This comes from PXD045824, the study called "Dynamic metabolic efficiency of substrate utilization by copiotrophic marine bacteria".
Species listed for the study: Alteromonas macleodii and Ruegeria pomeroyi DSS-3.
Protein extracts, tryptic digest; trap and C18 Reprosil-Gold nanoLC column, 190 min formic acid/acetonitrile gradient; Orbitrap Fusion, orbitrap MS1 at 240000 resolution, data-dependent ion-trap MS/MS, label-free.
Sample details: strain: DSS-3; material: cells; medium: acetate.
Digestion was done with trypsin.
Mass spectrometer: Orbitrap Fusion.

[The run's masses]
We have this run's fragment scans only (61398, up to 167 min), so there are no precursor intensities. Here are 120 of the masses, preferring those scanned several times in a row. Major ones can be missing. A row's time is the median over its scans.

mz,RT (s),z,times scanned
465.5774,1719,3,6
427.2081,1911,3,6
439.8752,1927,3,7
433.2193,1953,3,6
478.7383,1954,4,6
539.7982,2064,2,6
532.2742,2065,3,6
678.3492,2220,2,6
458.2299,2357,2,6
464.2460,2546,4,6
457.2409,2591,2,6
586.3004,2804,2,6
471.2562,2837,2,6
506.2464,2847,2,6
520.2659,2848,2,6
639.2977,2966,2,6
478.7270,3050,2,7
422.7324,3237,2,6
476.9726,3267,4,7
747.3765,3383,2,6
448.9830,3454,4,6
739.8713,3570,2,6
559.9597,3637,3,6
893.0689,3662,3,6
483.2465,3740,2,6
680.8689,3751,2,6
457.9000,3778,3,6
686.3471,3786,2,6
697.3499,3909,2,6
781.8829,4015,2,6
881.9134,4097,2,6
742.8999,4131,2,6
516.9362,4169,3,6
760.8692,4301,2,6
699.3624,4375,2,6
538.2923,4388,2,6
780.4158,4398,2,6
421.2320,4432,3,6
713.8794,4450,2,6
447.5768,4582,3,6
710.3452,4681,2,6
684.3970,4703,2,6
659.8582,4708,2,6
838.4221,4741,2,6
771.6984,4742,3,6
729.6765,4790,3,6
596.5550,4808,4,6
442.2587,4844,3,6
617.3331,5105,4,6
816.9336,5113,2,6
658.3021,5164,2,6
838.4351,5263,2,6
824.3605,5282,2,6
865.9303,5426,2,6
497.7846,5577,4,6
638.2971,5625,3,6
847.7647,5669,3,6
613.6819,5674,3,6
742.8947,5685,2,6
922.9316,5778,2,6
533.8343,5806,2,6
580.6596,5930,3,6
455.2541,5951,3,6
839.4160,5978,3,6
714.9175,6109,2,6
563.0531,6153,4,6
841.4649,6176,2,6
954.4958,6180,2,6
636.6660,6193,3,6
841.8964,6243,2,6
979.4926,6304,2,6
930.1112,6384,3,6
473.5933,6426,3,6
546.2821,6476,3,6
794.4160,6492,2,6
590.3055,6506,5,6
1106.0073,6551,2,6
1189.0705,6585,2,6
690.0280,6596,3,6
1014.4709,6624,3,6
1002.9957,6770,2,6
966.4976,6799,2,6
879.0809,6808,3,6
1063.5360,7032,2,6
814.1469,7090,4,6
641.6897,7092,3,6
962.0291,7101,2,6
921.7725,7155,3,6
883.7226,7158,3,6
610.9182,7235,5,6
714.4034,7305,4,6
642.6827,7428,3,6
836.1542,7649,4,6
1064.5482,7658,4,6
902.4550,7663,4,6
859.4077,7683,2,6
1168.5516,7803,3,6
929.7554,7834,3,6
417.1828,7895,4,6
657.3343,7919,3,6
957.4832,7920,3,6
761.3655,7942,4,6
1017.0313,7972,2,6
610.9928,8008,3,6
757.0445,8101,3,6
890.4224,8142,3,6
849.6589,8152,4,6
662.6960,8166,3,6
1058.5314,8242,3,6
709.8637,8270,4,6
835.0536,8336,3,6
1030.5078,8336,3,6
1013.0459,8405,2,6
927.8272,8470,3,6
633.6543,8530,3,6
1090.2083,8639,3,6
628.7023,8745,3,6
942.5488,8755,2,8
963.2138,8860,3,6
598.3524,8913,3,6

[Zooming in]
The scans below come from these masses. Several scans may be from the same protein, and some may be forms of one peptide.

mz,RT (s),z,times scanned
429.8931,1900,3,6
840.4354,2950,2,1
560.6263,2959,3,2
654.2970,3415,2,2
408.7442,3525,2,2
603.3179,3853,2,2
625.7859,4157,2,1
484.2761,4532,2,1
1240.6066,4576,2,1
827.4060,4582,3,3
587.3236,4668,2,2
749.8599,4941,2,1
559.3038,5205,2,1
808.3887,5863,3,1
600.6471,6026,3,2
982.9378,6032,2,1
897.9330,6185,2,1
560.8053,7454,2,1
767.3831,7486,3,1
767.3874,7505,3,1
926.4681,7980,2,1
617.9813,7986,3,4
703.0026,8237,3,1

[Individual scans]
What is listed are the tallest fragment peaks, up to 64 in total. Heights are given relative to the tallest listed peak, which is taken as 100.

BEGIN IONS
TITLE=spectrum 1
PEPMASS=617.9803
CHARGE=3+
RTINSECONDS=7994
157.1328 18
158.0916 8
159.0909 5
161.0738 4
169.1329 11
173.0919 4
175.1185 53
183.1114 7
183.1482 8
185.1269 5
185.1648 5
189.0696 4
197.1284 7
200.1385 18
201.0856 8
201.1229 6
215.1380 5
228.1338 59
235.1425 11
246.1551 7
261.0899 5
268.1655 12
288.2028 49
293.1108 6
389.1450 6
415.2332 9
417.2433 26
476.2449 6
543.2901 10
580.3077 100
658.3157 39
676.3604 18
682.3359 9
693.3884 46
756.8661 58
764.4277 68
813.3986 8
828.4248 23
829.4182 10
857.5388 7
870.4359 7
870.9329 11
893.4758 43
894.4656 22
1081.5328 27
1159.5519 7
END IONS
Top candidate: PVAFQDLGMEAIYELR (near certain, 99%)
Protein: Fumarate hydratase class I (SPO1498, Q5LTB6)
Annotation:
  175.1185 y1+
  288.2028 y2+
  417.2433 y3+
  580.3077 y4+
  693.3884 y5+
  764.4277 y6+
  893.4758 y7+
  1081.5328 y9+
  197.1284 b2+
  268.1655 b3+
  415.2332 b4+
  543.2901 b5+
  658.3157 b6+
  828.4248 b8+
  1159.5519 b11+
  158.0916 y1-NH3+
  676.3604 y5-NH3+
  169.1329 a2+
  157.1328 internal-AI-CO
  161.0738 internal-GM-CO
  173.0919 internal-EA-CO
  185.1269 internal-AI
  189.0696 internal-GM
  201.0856 internal-EA
  261.0899 internal-ME
  293.1108 internal-YE
  389.1450 internal-GMEA

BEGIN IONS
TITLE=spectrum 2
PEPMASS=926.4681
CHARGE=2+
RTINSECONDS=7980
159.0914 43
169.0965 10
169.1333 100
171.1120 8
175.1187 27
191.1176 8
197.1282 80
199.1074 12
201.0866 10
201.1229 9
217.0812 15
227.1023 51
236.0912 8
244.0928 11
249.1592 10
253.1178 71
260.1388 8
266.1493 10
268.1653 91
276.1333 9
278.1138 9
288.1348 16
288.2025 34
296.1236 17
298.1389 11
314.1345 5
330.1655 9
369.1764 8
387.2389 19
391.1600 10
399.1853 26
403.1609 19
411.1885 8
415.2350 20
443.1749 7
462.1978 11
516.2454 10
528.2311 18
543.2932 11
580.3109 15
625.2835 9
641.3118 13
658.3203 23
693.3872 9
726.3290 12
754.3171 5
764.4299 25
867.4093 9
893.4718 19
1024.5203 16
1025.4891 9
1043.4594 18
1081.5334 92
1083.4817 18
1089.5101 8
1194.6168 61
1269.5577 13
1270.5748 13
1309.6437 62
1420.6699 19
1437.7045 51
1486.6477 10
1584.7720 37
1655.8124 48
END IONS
The same neutral mass as scan 1, at another charge and at about the same time. The peaks in common include scan 1's b6+, y1+, y2+, y4+, y5+, y6+, y7+ and y9+.
Top candidate: PVAFQDLGMEAIYELR (near certain, 99%)
Protein: Fumarate hydratase class I (SPO1498, Q5LTB6)
Annotation:
  175.1187 y1+
  288.2025 y2+
  580.3109 y4+
  693.3872 y5+
  764.4299 y6+
  893.4718 y7+
  1024.5203 y8+
  1081.5334 y9+
  1194.6168 y10+
  1309.6437 y11+
  1437.7045 y12+
  1584.7720 y13+
  1655.8124 y14+
  197.1282 b2+
  268.1653 b3+
  415.2350 b4+
  543.2932 b5+
  658.3203 b6+
  1420.6699 y12-NH3+
  169.1333 a2+
  387.2389 a4+
  171.1120 internal-VA
  201.0866 internal-EA
  244.0928 internal-QD
  276.1333 internal-FQ
  391.1600 internal-FQD
  462.1978 internal-AFQD

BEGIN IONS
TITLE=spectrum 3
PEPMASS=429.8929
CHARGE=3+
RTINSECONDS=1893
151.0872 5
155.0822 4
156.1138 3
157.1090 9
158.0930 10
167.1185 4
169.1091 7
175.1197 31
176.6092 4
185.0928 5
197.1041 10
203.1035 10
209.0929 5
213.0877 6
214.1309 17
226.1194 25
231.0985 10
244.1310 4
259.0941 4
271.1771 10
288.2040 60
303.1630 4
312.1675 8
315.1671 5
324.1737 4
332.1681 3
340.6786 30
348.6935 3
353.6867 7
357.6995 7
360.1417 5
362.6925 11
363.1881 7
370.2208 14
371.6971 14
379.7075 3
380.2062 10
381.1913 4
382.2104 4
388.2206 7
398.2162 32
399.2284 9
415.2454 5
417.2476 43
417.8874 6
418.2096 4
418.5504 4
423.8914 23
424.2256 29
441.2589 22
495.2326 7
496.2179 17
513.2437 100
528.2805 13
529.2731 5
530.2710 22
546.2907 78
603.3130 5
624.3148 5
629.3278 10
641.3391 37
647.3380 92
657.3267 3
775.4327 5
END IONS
Top candidate: RGPSDKTEELR (near certain, 99%)
Protein: Fumarate hydratase class I (SPO1498, Q5LTB6)
Annotation:
  175.1197 y1+
  288.2040 y2+
  417.2476 y3+
  546.2907 y4+
  647.3380 y5+
  324.1737 y5++
  775.4327 y6+
  388.2206 y6++
  214.1309 b2+
  398.2162 b4+
  513.2437 b5+
  641.3391 b6+
  371.6971 b7++
  157.1090 y1-H2O+
  158.0930 y1-NH3+
  271.1771 y2-NH3+
  528.2805 y4-H2O+
  629.3278 y5-H2O+
  315.1671 y5-H2O++
  379.7075 y6-NH3++
  197.1041 b2-NH3+
  380.2062 b4-H2O+
  381.1913 b4-NH3+
  495.2326 b5-H2O+
  496.2179 b5-NH3+
  624.3148 b6-NH3+
  312.1675 b6-H2O++
  362.6925 b7-H2O++
  363.1881 b7-NH3++
  370.2208 a4+
  423.8914 prec-H2O+++
  155.0822 internal-GP
  185.0928 internal-PS
  203.1035 internal-TE-CO
  213.0877 internal-TE-H2O
  231.0985 internal-TE
  244.1310 internal-DK
  259.0941 internal-EE
  360.1417 internal-TEE
  424.2256 prec-H2O+++ iso1

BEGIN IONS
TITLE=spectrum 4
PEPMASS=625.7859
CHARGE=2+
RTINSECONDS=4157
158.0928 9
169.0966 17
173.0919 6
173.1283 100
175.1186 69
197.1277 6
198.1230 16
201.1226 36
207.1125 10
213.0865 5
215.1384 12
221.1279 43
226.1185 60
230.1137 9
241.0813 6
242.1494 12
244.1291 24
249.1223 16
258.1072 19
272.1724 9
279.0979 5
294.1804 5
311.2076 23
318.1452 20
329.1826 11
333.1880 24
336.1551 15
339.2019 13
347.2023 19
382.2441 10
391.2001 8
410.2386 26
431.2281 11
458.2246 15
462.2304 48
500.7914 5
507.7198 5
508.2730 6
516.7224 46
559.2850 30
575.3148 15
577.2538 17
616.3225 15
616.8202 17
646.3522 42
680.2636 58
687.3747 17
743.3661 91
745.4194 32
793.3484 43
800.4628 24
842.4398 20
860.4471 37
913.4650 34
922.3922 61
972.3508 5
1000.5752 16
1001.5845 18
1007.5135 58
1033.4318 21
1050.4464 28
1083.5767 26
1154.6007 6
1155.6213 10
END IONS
Top candidate: SLQEICDEGTR (near certain, 99%)
Protein: Fumarate hydratase class I (SPO1498, Q5LTB6)
Annotation:
  175.1186 y1+
  333.1880 y3+
  462.2304 y4+
  577.2538 y5+
  680.2636 y6+
  793.3484 y7+
  922.3922 y8+
  1050.4464 y9+
  201.1226 b2+
  329.1826 b3+
  458.2246 b4+
  158.0928 y1-NH3+
  1033.4318 y9-NH3+
  516.7224 y9-H2O++
  173.1283 a2+

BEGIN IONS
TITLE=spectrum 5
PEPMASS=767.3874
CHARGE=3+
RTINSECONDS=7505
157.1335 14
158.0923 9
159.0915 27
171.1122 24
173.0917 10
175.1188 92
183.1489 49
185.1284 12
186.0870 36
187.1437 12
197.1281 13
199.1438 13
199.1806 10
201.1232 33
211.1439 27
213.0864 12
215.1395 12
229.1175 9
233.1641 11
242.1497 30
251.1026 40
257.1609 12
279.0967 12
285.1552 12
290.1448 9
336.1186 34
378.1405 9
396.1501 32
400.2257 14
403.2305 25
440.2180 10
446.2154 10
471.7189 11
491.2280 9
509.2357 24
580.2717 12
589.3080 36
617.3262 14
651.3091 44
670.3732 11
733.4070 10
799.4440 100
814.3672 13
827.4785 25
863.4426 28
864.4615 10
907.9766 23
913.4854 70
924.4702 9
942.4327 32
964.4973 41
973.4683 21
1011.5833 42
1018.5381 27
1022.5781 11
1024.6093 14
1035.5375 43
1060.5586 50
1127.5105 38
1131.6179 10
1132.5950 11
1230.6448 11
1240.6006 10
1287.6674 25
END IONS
Top candidate: EEHLAAYQAGGLFNPLWLDR (near certain, 99%)
Protein: Cellulose-binding domain protein (SPO0844, Q5LV58)
Annotation:
  175.1188 y1+
  290.1448 y2+
  403.2305 y3+
  589.3080 y4+
  799.4440 y6+
  400.2257 y6++
  913.4854 y7+
  1060.5586 y8+
  1287.6674 y11+
  396.1501 b3+
  509.2357 b4+
  580.2717 b5+
  651.3091 b6+
  814.3672 b7+
  942.4327 b8+
  471.7189 b8++
  1127.5105 b11+
  1240.6006 b12+
  158.0923 y1-NH3+
  378.1405 b3-H2O+
  491.2280 b4-H2O+
  157.1335 internal-LA-CO
  171.1122 internal-GL
  183.1489 internal-PL-CO
  185.1284 internal-LA
  186.0870 internal-AGG
  201.1232 internal-LD-CO
  211.1439 internal-PL
  229.1175 internal-LD
  159.0915 immonium W

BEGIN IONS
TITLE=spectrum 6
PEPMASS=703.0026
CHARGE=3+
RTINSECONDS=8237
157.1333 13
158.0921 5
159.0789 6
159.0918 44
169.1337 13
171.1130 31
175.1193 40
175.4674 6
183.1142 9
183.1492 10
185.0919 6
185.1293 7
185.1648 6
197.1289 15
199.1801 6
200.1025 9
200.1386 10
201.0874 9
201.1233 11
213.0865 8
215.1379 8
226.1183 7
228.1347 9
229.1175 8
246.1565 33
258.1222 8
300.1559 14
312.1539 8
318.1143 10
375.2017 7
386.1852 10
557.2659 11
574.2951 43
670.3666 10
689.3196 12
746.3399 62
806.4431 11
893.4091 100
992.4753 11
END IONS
Top candidate: AVEMADIWAQVFGDQAEAR (near certain, 99%)
Protein: Cellulose-binding domain protein (SPO0844, Q5LV58)
Annotation:
  175.1193 y1+
  246.1565 y2+
  375.2017 y3+
  574.2951 y5+
  689.3196 y6+
  746.3399 y7+
  893.4091 y8+
  992.4753 y9+
  171.1130 b2+
  300.1559 b3+
  158.0921 y1-NH3+
  557.2659 y5-NH3+
  200.1025 internal-AQ
  200.1386 internal-QV-CO
  201.0874 internal-AE
  201.1233 internal-VE-CO
  228.1347 internal-QV
  229.1175 internal-VE
  258.1222 internal-WA
  318.1143 internal-MAD
  386.1852 internal-WAQ
  159.0918 immonium W

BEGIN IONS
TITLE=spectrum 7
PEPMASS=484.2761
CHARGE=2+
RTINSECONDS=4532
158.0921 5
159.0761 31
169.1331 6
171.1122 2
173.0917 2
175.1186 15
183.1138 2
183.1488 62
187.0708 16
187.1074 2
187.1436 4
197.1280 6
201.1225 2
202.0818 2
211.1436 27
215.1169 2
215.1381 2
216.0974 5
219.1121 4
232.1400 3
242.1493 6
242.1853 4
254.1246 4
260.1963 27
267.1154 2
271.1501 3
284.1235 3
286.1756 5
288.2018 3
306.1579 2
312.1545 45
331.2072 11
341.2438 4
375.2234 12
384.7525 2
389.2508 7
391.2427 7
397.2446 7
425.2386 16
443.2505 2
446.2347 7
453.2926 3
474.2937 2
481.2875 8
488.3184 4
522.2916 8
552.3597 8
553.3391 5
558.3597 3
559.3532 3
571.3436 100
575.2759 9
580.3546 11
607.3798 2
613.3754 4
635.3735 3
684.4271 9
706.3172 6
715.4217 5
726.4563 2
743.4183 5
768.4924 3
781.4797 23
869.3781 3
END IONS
Top candidate: GEPLPVDLK (near certain, 99%)
Protein: Fumarate hydratase class I (SPO1498, Q5LTB6)
Annotation:
  260.1963 y2+
  375.2234 y3+
  474.2937 y4+
  571.3436 y5+
  286.1756 y5++
  684.4271 y6+
  781.4797 y7+
  391.2427 y7++
  187.0708 b2+
  284.1235 b3+
  242.1853 y2-H2O+
  159.0761 a2+
  312.1545 internal-PVD
  425.2386 internal-LPVD
  522.2916 internal-PLPVD
  635.3735 internal-PLPVDL

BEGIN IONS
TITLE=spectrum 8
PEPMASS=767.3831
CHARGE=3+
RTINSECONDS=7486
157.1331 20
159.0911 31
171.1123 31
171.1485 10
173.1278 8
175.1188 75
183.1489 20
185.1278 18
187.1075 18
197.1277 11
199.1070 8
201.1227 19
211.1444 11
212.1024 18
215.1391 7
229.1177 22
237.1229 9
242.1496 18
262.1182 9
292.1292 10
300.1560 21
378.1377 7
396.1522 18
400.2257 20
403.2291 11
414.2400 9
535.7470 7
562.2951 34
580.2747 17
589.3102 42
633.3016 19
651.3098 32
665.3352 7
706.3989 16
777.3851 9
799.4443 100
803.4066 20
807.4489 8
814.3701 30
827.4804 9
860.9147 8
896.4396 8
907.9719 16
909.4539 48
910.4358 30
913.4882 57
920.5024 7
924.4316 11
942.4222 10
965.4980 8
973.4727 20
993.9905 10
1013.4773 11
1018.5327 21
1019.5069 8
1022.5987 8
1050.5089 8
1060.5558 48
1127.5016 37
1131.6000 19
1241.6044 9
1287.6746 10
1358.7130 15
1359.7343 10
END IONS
The same precursor as scan 5 and at about the same time. Recurring here: that scan's y1+, y3+, y4+, y6+, y6++, y7+, y8+ and y11+.
Top candidate: EEHLAAYQAGGLFNPLWLDR (near certain, 99%)
Protein: Cellulose-binding domain protein (SPO0844, Q5LV58)
Annotation:
  175.1188 y1+
  403.2291 y3+
  589.3102 y4+
  799.4443 y6+
  400.2257 y6++
  913.4882 y7+
  1060.5558 y8+
  1287.6746 y11+
  1358.7130 y12+
  396.1522 b3+
  580.2747 b5+
  651.3098 b6+
  814.3701 b7+
  942.4222 b8+
  1013.4773 b9+
  535.7470 b10++
  1127.5016 b11+
  378.1377 b3-H2O+
  633.3016 b6-H2O+
  924.4316 b8-H2O+
  157.1331 internal-LA-CO
  171.1123 internal-GL
  183.1489 internal-PL-CO
  185.1278 internal-LA
  201.1227 internal-LD-CO
  211.1444 internal-PL
  212.1024 internal-NP
  229.1177 internal-LD
  262.1182 internal-FN
  292.1292 internal-YQ
  159.0911 immonium W

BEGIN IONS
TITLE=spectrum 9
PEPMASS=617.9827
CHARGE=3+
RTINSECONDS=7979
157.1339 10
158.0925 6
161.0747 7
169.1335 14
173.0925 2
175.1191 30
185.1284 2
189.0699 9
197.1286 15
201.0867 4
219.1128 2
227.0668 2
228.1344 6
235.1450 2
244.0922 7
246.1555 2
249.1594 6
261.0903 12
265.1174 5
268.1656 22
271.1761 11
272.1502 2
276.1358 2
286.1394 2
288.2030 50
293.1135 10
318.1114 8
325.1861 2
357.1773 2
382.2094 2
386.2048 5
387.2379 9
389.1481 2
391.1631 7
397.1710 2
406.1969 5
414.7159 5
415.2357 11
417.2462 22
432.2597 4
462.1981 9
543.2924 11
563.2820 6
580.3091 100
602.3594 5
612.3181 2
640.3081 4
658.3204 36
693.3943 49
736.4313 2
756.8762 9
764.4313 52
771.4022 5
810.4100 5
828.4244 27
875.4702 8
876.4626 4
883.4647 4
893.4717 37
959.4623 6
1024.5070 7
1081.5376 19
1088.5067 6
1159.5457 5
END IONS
The same neutral mass as scan 2, at another charge and at about the same time. Recurring here: that scan's y1+, y2+, y4+, y5+, y6+, y7+, y8+ and y9+.
Top candidate: PVAFQDLGMEAIYELR (near certain, 99%)
Protein: Fumarate hydratase class I (SPO1498, Q5LTB6)
Annotation:
  175.1191 y1+
  288.2030 y2+
  417.2462 y3+
  580.3091 y4+
  693.3943 y5+
  764.4313 y6+
  893.4717 y7+
  1024.5070 y8+
  1081.5376 y9+
  197.1286 b2+
  268.1656 b3+
  415.2357 b4+
  543.2924 b5+
  658.3204 b6+
  771.4022 b7+
  828.4244 b8+
  959.4623 b9+
  1088.5067 b10+
  1159.5457 b11+
  158.0925 y1-NH3+
  271.1761 y2-NH3+
  563.2820 y4-NH3+
  875.4702 y7-H2O+
  640.3081 b6-H2O+
  810.4100 b8-H2O+
  169.1335 a2+
  387.2379 a4+
  157.1339 internal-AI-CO
  161.0747 internal-GM-CO
  173.0925 internal-EA-CO
  185.1284 internal-AI
  189.0699 internal-GM
  201.0867 internal-EA
  219.1128 internal-AF
  244.0922 internal-QD
  261.0903 internal-ME
  265.1174 internal-YE-CO
  276.1358 internal-FQ
  286.1394 internal-DLG
  293.1135 internal-YE
  318.1114 internal-GME
  357.1773 internal-QDL
  389.1481 internal-GMEA
  391.1631 internal-FQD
  406.1969 internal-IYE
  462.1981 internal-AFQD

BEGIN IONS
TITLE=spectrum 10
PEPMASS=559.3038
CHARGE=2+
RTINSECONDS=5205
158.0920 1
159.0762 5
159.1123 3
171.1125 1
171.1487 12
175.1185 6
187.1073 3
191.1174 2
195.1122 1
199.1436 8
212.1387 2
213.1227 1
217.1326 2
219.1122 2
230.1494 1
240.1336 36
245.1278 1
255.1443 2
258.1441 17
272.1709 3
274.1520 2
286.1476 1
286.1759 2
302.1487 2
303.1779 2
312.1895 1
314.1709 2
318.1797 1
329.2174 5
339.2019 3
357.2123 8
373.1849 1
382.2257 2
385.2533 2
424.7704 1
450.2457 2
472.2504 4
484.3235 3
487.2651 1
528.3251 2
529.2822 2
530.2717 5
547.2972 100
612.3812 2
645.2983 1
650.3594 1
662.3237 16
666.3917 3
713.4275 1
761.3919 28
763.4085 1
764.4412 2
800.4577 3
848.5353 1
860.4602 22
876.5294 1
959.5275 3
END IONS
Top candidate: ASVVVDPFGAR (near certain, 99%)
Protein: Fumarate hydratase class I (SPO1498, Q5LTB6)
Annotation:
  175.1185 y1+
  303.1779 y3+
  450.2457 y4+
  547.2972 y5+
  274.1520 y5++
  662.3237 y6+
  761.3919 y7+
  860.4602 y8+
  959.5275 y9+
  159.0762 b2+
  258.1441 b3+
  357.2123 b4+
  158.0920 y1-NH3+
  286.1476 y3-NH3+
  530.2717 y5-NH3+
  645.2983 y6-NH3+
  240.1336 b3-H2O+
  339.2019 b4-H2O+
  230.1494 a3+
  329.2174 a4+
  159.1123 internal-SV-CO
  171.1487 internal-VV-CO
  187.1073 internal-SV
  199.1436 internal-VV
  217.1326 internal-PF-CO
  245.1278 internal-PF
  286.1759 internal-SVV
  302.1487 internal-PFG
  314.1709 internal-VVD
  373.1849 internal-PFGA
Probable co-eluting peptide: LGLRPEPISTQVIPR (3+, m/z 559.33): b2+ 171.1125, y2+ 272.1709, y3+ 385.2533, y4+ 484.3235, y5+ 612.3812, b6+ 666.3917, y6+ 713.4275, y7+ 800.4577, b8+ 876.5294

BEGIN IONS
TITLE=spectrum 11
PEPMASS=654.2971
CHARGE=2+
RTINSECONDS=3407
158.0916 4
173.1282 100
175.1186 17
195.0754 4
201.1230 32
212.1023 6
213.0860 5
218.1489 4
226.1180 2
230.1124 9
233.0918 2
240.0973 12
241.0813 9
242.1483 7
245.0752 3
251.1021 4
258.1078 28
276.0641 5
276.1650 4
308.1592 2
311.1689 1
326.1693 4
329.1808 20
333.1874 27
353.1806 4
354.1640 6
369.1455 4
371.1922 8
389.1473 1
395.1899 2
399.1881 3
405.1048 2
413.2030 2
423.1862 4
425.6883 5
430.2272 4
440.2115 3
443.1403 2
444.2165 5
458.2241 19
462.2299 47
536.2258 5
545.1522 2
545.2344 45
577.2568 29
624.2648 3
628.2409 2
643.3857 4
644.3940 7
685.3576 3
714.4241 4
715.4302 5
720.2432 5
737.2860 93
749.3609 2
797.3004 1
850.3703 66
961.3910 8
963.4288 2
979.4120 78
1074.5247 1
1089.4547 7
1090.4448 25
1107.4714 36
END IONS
Compared with scan 4, the neutral mass is about 57.02 Da heavier. The peaks in common include that scan's b2+, b3+, b4+, y1+, y3+, y4+ and y5+. Moved by the same mass: that scan's y6+ to 737.2860, y7+ to 850.3703, y8+ to 979.4120, y9+ to 1107.4714.
Top candidate: SLQEIC(cam)DEGTR (near certain, 99%)
Protein: Fumarate hydratase class I (SPO1498, Q5LTB6)
Annotation:
  175.1186 y1+
  276.1650 y2+
  333.1874 y3+
  462.2299 y4+
  577.2568 y5+
  737.2860 y6+
  369.1455 y6++
  850.3703 y7+
  425.6883 y7++
  979.4120 y8+
  1107.4714 y9+
  201.1230 b2+
  329.1808 b3+
  458.2241 b4+
  158.0916 y1-NH3+
  444.2165 y4-H2O+
  1089.4547 y9-H2O+
  1090.4448 y9-NH3+
  545.2344 y9-H2O++
  311.1689 b3-H2O+
  440.2115 b4-H2O+
  173.1282 a2+
  430.2272 a4+
  230.1124 internal-QE-CO
  240.0973 internal-QE-H2O
  242.1483 internal-LQ
  245.0752 internal-DE
  258.1078 internal-QE
  276.0641 internal-C(cam)D
  353.1806 internal-LQE-H2O
  371.1922 internal-LQE
  389.1473 internal-IC(cam)D
  405.1048 internal-C(cam)DE

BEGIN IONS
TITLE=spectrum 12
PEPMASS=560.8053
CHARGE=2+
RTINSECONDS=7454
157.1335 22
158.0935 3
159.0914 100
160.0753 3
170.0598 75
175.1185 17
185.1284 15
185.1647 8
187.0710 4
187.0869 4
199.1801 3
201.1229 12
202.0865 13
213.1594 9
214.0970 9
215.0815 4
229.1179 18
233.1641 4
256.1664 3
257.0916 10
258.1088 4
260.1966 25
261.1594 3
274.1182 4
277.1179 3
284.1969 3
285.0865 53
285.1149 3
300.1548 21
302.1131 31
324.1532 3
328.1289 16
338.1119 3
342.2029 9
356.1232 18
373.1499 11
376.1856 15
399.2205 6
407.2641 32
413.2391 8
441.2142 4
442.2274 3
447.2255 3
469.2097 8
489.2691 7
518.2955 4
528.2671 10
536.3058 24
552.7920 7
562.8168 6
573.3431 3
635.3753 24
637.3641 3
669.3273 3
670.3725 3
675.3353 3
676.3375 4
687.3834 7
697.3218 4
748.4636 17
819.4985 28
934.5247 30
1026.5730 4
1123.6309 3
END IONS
Top candidate: WDALVEFLK (near certain, 99%)
Protein: Cellulose-binding domain protein (SPO0844, Q5LV58)
Annotation:
  260.1966 y2+
  407.2641 y3+
  536.3058 y4+
  635.3753 y5+
  748.4636 y6+
  819.4985 y7+
  934.5247 y8+
  302.1131 b2+
  373.1499 b3+
  518.2955 y4-H2O+
  274.1182 a2+
  157.1335 internal-AL-CO
  185.1284 internal-AL
  185.1647 internal-LV-CO
  187.0710 internal-DA
  201.1229 internal-VE-CO
  213.1594 internal-LV
  229.1179 internal-VE
  233.1641 internal-FL-CO
  261.1594 internal-FL
  277.1179 internal-EF
  284.1969 internal-ALV
  300.1548 internal-DAL
  342.2029 internal-LVE
  376.1856 internal-VEF
  399.2205 internal-DALV
  413.2391 internal-ALVE
  489.2691 internal-LVEF
  159.0914 immonium W

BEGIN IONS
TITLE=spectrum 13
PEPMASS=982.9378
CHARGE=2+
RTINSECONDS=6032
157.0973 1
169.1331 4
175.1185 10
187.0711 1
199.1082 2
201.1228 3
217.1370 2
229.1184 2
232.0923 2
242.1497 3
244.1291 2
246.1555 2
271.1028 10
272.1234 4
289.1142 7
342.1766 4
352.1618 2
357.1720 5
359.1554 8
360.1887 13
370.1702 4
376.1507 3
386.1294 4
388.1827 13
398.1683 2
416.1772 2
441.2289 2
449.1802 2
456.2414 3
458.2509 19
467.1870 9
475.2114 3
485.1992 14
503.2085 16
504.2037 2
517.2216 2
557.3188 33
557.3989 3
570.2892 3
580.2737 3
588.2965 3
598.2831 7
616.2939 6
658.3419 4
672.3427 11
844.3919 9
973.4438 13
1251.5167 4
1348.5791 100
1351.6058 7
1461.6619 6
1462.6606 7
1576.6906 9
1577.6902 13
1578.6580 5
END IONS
Top candidate: SGSGVDIPYDEGDDVPWR picked at isotope +1 (near certain, 99%)
Protein: Cellulose-binding domain protein (SPO0844, Q5LV58)
Annotation:
  175.1185 y1+
  458.2509 y3+
  557.3188 y4+
  672.3427 y5+
  844.3919 y7+
  973.4438 y8+
  1251.5167 y10+
  1348.5791 y11+
  1461.6619 y12+
  1576.6906 y13+
  232.0923 b3+
  289.1142 b4+
  388.1827 b5+
  503.2085 b6+
  616.2939 b7+
  441.2289 y3-NH3+
  271.1028 b4-H2O+
  370.1702 b5-H2O+
  485.1992 b6-H2O+
  598.2831 b7-H2O+
  360.1887 a5+
  475.2114 a6+
  588.2965 a7+
  157.0973 internal-GV
  187.0711 internal-EG
  201.1228 internal-DI-CO
  229.1184 internal-DI
  244.1291 internal-SGV
  272.1234 internal-GVD
  359.1554 internal-SGVD
  376.1507 internal-PYD
  1462.6606 y12+ iso1
  1577.6902 y13+ iso1

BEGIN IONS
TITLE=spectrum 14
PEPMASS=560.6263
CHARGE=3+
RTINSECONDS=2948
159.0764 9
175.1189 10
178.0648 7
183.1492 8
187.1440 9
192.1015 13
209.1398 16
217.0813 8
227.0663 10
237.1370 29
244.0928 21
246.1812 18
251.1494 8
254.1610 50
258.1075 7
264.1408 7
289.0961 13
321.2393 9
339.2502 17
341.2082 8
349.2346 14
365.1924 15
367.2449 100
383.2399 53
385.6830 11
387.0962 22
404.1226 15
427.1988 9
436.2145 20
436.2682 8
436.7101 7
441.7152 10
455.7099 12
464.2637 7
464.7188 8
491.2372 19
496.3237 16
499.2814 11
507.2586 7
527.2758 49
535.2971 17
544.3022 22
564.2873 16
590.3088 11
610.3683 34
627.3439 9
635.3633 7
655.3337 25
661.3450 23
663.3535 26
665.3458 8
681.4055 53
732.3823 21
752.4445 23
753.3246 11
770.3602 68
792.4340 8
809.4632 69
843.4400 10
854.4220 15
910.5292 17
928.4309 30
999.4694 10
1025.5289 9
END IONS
Top candidate: RPIC(cam)QDTGAANIHVK (near certain, 99%)
Protein: Fumarate hydratase class I (SPO1498, Q5LTB6)
Annotation:
  246.1812 y2+
  383.2399 y3+
  496.3237 y4+
  610.3683 y5+
  681.4055 y6+
  341.2082 y6++
  752.4445 y7+
  809.4632 y8+
  1025.5289 y10+
  254.1610 b2+
  367.2449 b3+
  527.2758 b4+
  264.1408 b4++
  655.3337 b5+
  770.3602 b6+
  385.6830 b6++
  928.4309 b8+
  464.7188 b8++
  999.4694 b9+
  792.4340 y8-NH3+
  237.1370 b2-NH3+
  349.2346 b3-H2O+
  175.1189 b3-H2O++
  427.1988 b7-H2O++
  455.7099 b8-H2O++
  491.2372 b9-H2O++
  339.2502 a3+
  499.2814 a4+
  627.3439 a5+
  159.0764 internal-TG
  217.0813 internal-DT
  244.0928 internal-QD
  251.1494 internal-IH
  289.0961 internal-C(cam)Q
  365.1924 internal-NIH
  404.1226 internal-C(cam)QD
  464.2637 internal-NIHV
Probable co-eluting peptide: AADQAAVNAMR (2+, m/z 559.27): b3+ 258.1075, y5+ 590.3088, y6+ 661.3450, y7+ 732.3823

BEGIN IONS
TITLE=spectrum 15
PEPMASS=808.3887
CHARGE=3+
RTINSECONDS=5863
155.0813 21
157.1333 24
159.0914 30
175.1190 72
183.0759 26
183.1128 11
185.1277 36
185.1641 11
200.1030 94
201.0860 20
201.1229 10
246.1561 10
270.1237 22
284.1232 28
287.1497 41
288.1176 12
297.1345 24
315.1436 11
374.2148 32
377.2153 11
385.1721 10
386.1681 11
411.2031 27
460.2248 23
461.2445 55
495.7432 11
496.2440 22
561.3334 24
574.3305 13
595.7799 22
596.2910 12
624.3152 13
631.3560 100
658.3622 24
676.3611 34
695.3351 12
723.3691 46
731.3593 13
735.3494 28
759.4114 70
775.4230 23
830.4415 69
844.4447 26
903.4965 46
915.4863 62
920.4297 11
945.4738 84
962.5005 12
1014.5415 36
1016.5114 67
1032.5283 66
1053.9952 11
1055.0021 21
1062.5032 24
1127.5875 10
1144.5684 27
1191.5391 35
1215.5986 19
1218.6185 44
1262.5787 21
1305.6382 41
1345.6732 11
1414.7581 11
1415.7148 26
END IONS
Top candidate: QWLVDSHAAAEAQADAQGLSGAAR (very likely, 90%)
Protein: Cellulose-binding domain protein (SPO0844, Q5LV58)
Annotation:
  175.1190 y1+
  246.1561 y2+
  374.2148 y4+
  461.2445 y5+
  574.3305 y6+
  631.3560 y7+
  759.4114 y8+
  830.4415 y9+
  945.4738 y10+
  1016.5114 y11+
  1144.5684 y12+
  1215.5986 y13+
  315.1436 b2+
  1053.9952 b21++
  735.3494 y16-NH3++
  297.1345 b2-H2O+
  411.2031 b3-NH3+
  624.3152 b5-H2O+
  920.4297 b8-NH3+
  460.2248 b8-H2O++
  495.7432 b9-H2O++
  1062.5032 b10-NH3+
  1191.5391 b11-NH3+
  595.7799 b11-H2O++
  1262.5787 b12-NH3+
  695.3351 b13-H2O++
  287.1497 a2+
  183.0759 internal-AE-H2O
  183.1128 internal-LS-H2O
  200.1030 internal-AQ
  201.0860 internal-AE
  201.1229 internal-LS
  386.1681 internal-AQAD
  159.0914 immonium W

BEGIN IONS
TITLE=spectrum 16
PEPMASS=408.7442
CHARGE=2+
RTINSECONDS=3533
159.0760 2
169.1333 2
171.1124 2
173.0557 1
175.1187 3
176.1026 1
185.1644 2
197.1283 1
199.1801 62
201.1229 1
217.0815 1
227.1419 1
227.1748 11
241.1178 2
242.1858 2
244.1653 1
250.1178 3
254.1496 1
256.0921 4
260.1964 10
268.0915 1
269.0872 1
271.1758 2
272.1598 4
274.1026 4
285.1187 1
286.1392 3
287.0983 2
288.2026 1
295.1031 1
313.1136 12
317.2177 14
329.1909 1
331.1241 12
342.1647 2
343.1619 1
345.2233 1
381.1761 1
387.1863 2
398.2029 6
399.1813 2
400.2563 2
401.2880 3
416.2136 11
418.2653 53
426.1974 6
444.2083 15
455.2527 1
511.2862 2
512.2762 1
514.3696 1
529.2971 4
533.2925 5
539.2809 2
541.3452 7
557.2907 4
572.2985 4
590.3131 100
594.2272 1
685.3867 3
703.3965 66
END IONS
Top candidate: ILGDTGLK (near certain, 99%)
Protein: Fumarate hydratase class I (SPO1498, Q5LTB6)
Annotation:
  260.1964 y2+
  317.2177 y3+
  418.2653 y4+
  533.2925 y5+
  590.3131 y6+
  703.3965 y7+
  227.1748 b2+
  557.2907 b6+
  242.1858 y2-H2O+
  400.2563 y4-H2O+
  201.1229 y4-NH3++
  572.2985 y6-H2O+
  685.3867 y7-H2O+
  539.2809 b6-H2O+
  199.1801 a2+
  529.2971 a6+
  159.0760 internal-TG
  171.1124 internal-LG
  173.0557 internal-GD
  217.0815 internal-DT
  254.1496 internal-TGL-H2O
  256.0921 internal-GDT-H2O
  272.1598 internal-TGL
  274.1026 internal-GDT
  286.1392 internal-LGD
  331.1241 internal-GDTG
  387.1863 internal-LGDT

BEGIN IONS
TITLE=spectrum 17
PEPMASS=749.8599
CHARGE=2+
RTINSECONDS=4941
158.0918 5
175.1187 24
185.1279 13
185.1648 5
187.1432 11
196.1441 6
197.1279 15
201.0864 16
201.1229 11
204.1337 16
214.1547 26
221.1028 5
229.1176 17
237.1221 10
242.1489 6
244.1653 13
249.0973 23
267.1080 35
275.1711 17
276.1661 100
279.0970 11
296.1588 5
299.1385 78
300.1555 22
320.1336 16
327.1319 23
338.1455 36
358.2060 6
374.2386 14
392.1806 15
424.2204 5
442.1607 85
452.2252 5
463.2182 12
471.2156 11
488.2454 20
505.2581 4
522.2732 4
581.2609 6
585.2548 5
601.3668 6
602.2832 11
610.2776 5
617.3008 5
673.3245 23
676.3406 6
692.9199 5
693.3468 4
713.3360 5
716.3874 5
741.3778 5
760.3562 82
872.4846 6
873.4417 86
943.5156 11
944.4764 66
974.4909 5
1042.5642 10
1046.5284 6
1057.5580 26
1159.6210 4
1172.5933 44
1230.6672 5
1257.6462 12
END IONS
Top candidate: YYDLALSANPDTR (near certain, 99%)
Protein: Cellulose-binding domain protein (SPO0844, Q5LV58)
Annotation:
  175.1187 y1+
  276.1661 y2+
  488.2454 y4+
  602.2832 y5+
  673.3245 y6+
  760.3562 y7+
  873.4417 y8+
  944.4764 y9+
  1057.5580 y10+
  1172.5933 y11+
  327.1319 b2+
  442.1607 b3+
  158.0918 y1-NH3+
  471.2156 y4-NH3+
  299.1385 a2+
  185.1279 internal-LA
  201.1229 internal-LS
  229.1176 internal-DL
  279.0970 internal-YD
  300.1555 internal-DLA
  392.1806 internal-YDL
  463.2182 internal-YDLA
Probable co-eluting peptide: QIAENAGVDGAVVAGK (2+, m/z 749.90): y2+ 204.1337, b2+ 242.1489, y3+ 275.1711, y4+ 374.2386, y7+ 601.3668, y8+ 716.3874, y10+ 872.4846, y11+ 943.5156, y14+ 1257.6462

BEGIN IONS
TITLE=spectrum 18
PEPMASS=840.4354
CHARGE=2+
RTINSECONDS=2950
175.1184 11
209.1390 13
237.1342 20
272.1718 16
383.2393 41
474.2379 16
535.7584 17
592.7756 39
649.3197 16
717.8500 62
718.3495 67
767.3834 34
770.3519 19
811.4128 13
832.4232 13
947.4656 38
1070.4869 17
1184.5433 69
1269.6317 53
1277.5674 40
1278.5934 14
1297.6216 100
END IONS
Top candidate: RPIC(cam)QDTGAANIHVK (very likely, 90%)
Protein: Fumarate hydratase class I (SPO1498, Q5LTB6)
Annotation:
  383.2393 y3+
  770.3519 b6+
  1070.4869 b10+
  535.7584 b10++
  1184.5433 b11+
  592.7756 b11++
  1297.6216 b12+
  649.3197 b12++
  717.8500 b13++
  767.3834 b14++
  237.1342 b2-NH3+
  1269.6317 a12+
  718.3495 b13++ iso1

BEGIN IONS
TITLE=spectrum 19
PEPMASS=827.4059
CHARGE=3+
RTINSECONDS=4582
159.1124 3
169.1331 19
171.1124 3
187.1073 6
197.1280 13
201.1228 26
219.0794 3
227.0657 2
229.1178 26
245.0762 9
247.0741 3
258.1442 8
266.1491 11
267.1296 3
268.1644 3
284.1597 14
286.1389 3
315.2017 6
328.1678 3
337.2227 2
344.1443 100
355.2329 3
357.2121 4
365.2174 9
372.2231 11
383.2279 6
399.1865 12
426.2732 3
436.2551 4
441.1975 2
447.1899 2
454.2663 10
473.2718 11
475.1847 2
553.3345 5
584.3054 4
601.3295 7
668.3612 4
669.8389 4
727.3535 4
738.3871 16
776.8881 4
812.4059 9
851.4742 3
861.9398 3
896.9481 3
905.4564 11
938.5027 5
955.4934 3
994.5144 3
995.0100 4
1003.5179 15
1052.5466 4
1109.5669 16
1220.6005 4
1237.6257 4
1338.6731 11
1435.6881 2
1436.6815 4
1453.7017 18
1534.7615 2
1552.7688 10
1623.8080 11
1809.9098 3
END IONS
Top candidate: VEDMPVSVAVDTQGNSIHQTGPAK (near certain, 99%)
Protein: Fumarate hydratase class I (SPO1498, Q5LTB6)
Annotation:
  315.2017 y3+
  372.2231 y4+
  473.2718 y5+
  601.3295 y6+
  738.3871 y7+
  851.4742 y8+
  938.5027 y9+
  1052.5466 y10+
  1109.5669 y11+
  1237.6257 y12+
  1338.6731 y13+
  669.8389 y13++
  1453.7017 y14+
  727.3535 y14++
  1552.7688 y15+
  776.8881 y15++
  1623.8080 y16+
  812.4059 y16++
  861.9398 y17++
  1809.9098 y18+
  905.4564 y18++
  1003.5179 y20++
  229.1178 b2+
  344.1443 b3+
  475.1847 b4+
  584.3054 y6-NH3+
  1220.6005 y12-NH3+
  1435.6881 y14-H2O+
  1436.6815 y14-NH3+
  1534.7615 y15-H2O+
  896.9481 y18-NH3++
  994.5144 y20-H2O++
  995.0100 y20-NH3++
  201.1228 a2+
  447.1899 a4+
  159.1124 internal-VS-CO
  169.1331 internal-PV-CO
  171.1124 internal-VA
  187.1073 internal-VS
  197.1280 internal-PV
  219.0794 internal-DM-CO
  227.0657 internal-ED-H2O
  245.0762 internal-ED
  247.0741 internal-DM
  258.1442 internal-SVA
  266.1491 internal-PVS-H2O
  284.1597 internal-PVS
  286.1389 internal-AVD
  328.1678 internal-MPV
  357.2121 internal-VSVA
  383.2279 internal-PVSV
  454.2663 internal-PVSVA
  553.3345 internal-PVSVAV

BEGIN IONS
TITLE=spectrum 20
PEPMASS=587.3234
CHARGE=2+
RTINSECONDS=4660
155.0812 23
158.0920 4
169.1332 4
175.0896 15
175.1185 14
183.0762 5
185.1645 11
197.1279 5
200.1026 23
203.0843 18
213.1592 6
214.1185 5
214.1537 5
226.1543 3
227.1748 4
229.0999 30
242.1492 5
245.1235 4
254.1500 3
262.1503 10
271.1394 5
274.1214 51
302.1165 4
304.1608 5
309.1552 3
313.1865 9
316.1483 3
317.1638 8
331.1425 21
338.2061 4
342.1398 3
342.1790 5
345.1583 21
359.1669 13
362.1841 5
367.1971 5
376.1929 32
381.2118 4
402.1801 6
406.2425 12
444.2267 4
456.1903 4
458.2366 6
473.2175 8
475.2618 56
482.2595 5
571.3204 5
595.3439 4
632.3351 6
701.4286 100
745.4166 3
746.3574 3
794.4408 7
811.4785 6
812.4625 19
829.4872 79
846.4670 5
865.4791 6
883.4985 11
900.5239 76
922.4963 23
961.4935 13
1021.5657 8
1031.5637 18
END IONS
Top candidate: AAMAQILVNSR (near certain, 99%)
Protein: Fumarate hydratase class I (SPO1498, Q5LTB6)
Annotation:
  175.1185 y1+
  262.1503 y2+
  376.1929 y3+
  475.2618 y4+
  701.4286 y6+
  829.4872 y7+
  900.5239 y8+
  1031.5637 y9+
  274.1214 b3+
  345.1583 b4+
  473.2175 b5+
  158.0920 y1-NH3+
  245.1235 y2-NH3+
  359.1669 y3-NH3+
  458.2366 y4-NH3+
  571.3204 y5-NH3+
  811.4785 y7-H2O+
  812.4625 y7-NH3+
  406.2425 y7-H2O++
  883.4985 y8-NH3+
  456.1903 b5-NH3+
  317.1638 a4+
  175.0896 internal-AM-CO
  185.1645 internal-LV-CO
  200.1026 internal-AQ
  203.0843 internal-AM
  213.1592 internal-LV
  214.1185 internal-VN
  214.1537 internal-QI-CO
  227.1748 internal-IL
  242.1492 internal-QI
  313.1865 internal-AQI
  331.1425 internal-MAQ
  402.1801 internal-AMAQ
  444.2267 internal-MAQI

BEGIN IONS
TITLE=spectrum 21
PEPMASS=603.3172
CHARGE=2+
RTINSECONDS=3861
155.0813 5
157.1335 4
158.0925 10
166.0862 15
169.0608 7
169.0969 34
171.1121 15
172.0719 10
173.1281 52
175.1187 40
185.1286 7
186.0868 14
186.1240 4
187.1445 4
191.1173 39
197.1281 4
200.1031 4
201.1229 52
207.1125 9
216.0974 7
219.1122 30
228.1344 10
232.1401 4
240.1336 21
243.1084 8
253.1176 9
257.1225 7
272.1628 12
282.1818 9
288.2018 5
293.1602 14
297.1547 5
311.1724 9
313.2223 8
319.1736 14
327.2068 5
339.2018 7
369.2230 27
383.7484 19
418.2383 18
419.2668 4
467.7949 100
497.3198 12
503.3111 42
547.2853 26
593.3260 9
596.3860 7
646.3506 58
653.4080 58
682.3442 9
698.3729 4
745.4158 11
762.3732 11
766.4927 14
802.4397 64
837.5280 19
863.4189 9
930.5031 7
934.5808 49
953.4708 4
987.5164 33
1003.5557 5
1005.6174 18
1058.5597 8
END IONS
Top candidate: FAGQGVVEVSGR (near certain, 99%)
Protein: Cellulose-binding domain protein (SPO0844, Q5LV58)
Annotation:
  175.1187 y1+
  232.1401 y2+
  319.1736 y3+
  418.2383 y4+
  547.2853 y5+
  646.3506 y6+
  745.4158 y7+
  802.4397 y8+
  930.5031 y9+
  987.5164 y10+
  1058.5597 y11+
  219.1122 b2+
  158.0925 y1-NH3+
  191.1173 a2+
  243.1084 internal-GQG
  257.1225 internal-AGQ

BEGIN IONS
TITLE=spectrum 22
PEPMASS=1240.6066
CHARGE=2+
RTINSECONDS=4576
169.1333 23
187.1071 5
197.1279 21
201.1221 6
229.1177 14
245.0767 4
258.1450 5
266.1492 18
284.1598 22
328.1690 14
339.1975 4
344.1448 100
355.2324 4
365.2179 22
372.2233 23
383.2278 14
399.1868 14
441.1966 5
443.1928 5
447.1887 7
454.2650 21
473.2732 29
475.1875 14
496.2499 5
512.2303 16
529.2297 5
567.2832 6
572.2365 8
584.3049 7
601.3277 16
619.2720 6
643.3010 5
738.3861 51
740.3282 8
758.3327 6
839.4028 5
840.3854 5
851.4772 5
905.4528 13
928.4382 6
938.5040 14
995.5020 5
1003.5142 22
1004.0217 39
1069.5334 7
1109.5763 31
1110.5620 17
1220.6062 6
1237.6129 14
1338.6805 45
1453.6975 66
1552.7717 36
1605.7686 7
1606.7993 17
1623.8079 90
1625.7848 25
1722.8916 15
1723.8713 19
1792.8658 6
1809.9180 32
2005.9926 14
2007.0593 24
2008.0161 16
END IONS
The same neutral mass as scan 19, at another charge and at about the same time. The peaks in common include scan 19's y12+, y13+, y14+, y15+, y16+, y18+, y18++ and y20++.
Top candidate: VEDMPVSVAVDTQGNSIHQTGPAK (near certain, 99%)
Protein: Fumarate hydratase class I (SPO1498, Q5LTB6)
Annotation:
  372.2233 y4+
  473.2732 y5+
  601.3277 y6+
  738.3861 y7+
  851.4772 y8+
  938.5040 y9+
  1109.5763 y11+
  1237.6129 y12+
  1338.6805 y13+
  1453.6975 y14+
  1552.7717 y15+
  1623.8079 y16+
  1722.8916 y17+
  1809.9180 y18+
  905.4528 y18++
  2005.9926 y20+
  1003.5142 y20++
  229.1177 b2+
  344.1448 b3+
  475.1875 b4+
  572.2365 b5+
  758.3327 b7+
  928.4382 b9+
  584.3049 y6-NH3+
  1220.6062 y12-NH3+
  1605.7686 y16-H2O+
  1606.7993 y16-NH3+
  1792.8658 y18-NH3+
  740.3282 b7-H2O+
  839.4028 b8-H2O+
  201.1221 a2+
  447.1887 a4+
  169.1333 internal-PV-CO
  187.1071 internal-VS
  197.1279 internal-PV
  245.0767 internal-ED
  258.1450 internal-SVA
  266.1492 internal-PVS-H2O
  284.1598 internal-PVS
  328.1690 internal-MPV
  383.2278 internal-PVSV
  443.1928 internal-DMPV
  454.2650 internal-PVSVA
  1004.0217 y20++ iso1

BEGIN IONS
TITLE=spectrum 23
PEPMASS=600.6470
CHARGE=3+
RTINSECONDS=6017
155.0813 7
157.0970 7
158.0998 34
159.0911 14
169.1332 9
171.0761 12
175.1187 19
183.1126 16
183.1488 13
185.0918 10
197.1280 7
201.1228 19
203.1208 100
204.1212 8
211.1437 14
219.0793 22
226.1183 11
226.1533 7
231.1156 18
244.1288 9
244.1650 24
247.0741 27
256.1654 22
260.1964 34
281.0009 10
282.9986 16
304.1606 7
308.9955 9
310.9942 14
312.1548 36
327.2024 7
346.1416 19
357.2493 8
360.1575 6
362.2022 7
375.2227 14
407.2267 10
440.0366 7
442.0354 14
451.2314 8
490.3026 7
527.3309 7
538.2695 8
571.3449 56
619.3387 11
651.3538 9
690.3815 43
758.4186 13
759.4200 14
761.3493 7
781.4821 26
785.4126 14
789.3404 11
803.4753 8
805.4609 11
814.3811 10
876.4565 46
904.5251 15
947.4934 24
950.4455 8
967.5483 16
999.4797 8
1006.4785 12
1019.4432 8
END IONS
Compared with scan 7, this peptide measures about 832.38 Da heavier. The peaks in common include scan 7's y2+, y3+, y5+ and y7+. Moved by the same mass: that scan's b2+ to 1019.4432 (b9+ here).
Top candidate: MVDMLDKGEPLPVDLK (very likely, 90%)
Protein: Fumarate hydratase class I (SPO1498, Q5LTB6)
Annotation:
  260.1964 y2+
  375.2227 y3+
  571.3449 y5+
  781.4821 y7+
  967.5483 y9+
  785.4126 y14++
  231.1156 b2+
  346.1416 b3+
  1019.4432 b9+
  203.1208 a2+
  312.1548 internal-PVD
  360.1575 internal-DML

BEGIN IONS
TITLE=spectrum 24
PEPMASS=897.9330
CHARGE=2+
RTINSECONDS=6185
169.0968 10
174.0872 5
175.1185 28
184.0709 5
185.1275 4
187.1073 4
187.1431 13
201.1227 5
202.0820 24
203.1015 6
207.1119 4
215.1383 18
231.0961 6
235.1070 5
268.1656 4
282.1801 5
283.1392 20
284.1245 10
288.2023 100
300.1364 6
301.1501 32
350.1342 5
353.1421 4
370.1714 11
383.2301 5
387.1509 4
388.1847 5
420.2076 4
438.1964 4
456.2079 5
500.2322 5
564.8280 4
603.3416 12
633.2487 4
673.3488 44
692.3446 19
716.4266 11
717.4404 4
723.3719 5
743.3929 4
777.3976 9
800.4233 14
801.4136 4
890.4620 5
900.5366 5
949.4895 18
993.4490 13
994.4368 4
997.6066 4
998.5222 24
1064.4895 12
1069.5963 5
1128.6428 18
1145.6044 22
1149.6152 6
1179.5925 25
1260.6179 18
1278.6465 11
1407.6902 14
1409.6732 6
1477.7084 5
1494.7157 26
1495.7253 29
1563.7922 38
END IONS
Top candidate: NSVSFDFTPGPGSVDIR (near certain, 99%)
Protein: Cellulose-binding domain protein (SPO0844, Q5LV58)
Annotation:
  175.1185 y1+
  288.2023 y2+
  800.4233 y8+
  998.5222 y10+
  1145.6044 y11+
  1260.6179 y12+
  1407.6902 y13+
  1494.7157 y14+
  202.0820 b2+
  301.1501 b3+
  388.1847 b4+
  184.0709 b2-H2O+
  283.1392 b3-H2O+
  284.1245 b3-NH3+
  370.1714 b4-H2O+
  633.2487 b6-NH3+
  174.0872 a2+
  169.0968 internal-SV-H2O
  187.1073 internal-SV
  207.1119 internal-SF-CO
  235.1070 internal-SF
  350.1342 internal-SFD
  456.2079 internal-PGSVD
  1495.7253 y14+ iso1
Probable co-eluting peptide: TESSLVTEYLPGVSDAK (2+, m/z 898.45): b2+ 231.0961, y4+ 420.2076, y7+ 673.3488, y11+ 1179.5925, y12+ 1278.6465

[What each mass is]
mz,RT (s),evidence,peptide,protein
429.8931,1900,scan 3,RGPSDKTEELR,Fumarate hydratase class I (Q5LTB6)
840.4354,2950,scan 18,RPIC(cam)QDTGAANIHVK,Fumarate hydratase class I (Q5LTB6)
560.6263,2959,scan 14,RPIC(cam)QDTGAANIHVK,Fumarate hydratase class I (Q5LTB6)
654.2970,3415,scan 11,SLQEIC(cam)DEGTR,Fumarate hydratase class I (Q5LTB6)
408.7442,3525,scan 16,ILGDTGLK,Fumarate hydratase class I (Q5LTB6)
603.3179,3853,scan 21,FAGQGVVEVSGR,Cellulose-binding domain protein (Q5LV58)
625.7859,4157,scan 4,SLQEICDEGTR,Fumarate hydratase class I (Q5LTB6)
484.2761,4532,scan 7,GEPLPVDLK,Fumarate hydratase class I (Q5LTB6)
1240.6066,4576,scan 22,VEDMPVSVAVDTQGNSIHQTGPAK,Fumarate hydratase class I (Q5LTB6)
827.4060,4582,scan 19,VEDMPVSVAVDTQGNSIHQTGPAK,Fumarate hydratase class I (Q5LTB6)
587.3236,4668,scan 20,AAMAQILVNSR,Fumarate hydratase class I (Q5LTB6)
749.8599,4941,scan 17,YYDLALSANPDTR,Cellulose-binding domain protein (Q5LV58)
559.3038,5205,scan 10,ASVVVDPFGAR,Fumarate hydratase class I (Q5LTB6)
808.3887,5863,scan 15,QWLVDSHAAAEAQADAQGLSGAAR,Cellulose-binding domain protein (Q5LV58)
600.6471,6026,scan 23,MVDMLDKGEPLPVDLK,Fumarate hydratase class I (Q5LTB6)
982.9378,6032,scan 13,SGSGVDIPYDEGDDVPWR picked at isotope +1,Cellulose-binding domain protein (Q5LV58)
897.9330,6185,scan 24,NSVSFDFTPGPGSVDIR,Cellulose-binding domain protein (Q5LV58)
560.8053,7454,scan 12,WDALVEFLK,Cellulose-binding domain protein (Q5LV58)
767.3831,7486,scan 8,EEHLAAYQAGGLFNPLWLDR,Cellulose-binding domain protein (Q5LV58)
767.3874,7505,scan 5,EEHLAAYQAGGLFNPLWLDR,Cellulose-binding domain protein (Q5LV58)
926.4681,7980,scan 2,PVAFQDLGMEAIYELR,Fumarate hydratase class I (Q5LTB6)
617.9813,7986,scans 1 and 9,PVAFQDLGMEAIYELR,Fumarate hydratase class I (Q5LTB6)
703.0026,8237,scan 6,AVEMADIWAQVFGDQAEAR,Cellulose-binding domain protein (Q5LV58)

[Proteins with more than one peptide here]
- Scans 1, 2, 3, 4, 7, 9, 10, 11, 14, 16, 18, 19, 20, 22 and 23: 10 peptides of Fumarate hydratase class I (SPO1498, Q5LTB6). These scans cover residues 46-56, 63-77, 89-99, 111-121, 220-230, 353-368, 404-411 and 454-493 of its 502 residues.
- Scans 5, 6, 8, 12, 13, 15, 17, 21 and 24: 8 peptides of Cellulose-binding domain protein (SPO0844, Q5LV58). These scans cover residues 98-110, 122-139, 398-409, 418-434, 453-472, 598-616, 678-701 and 837-845 of its 845 residues.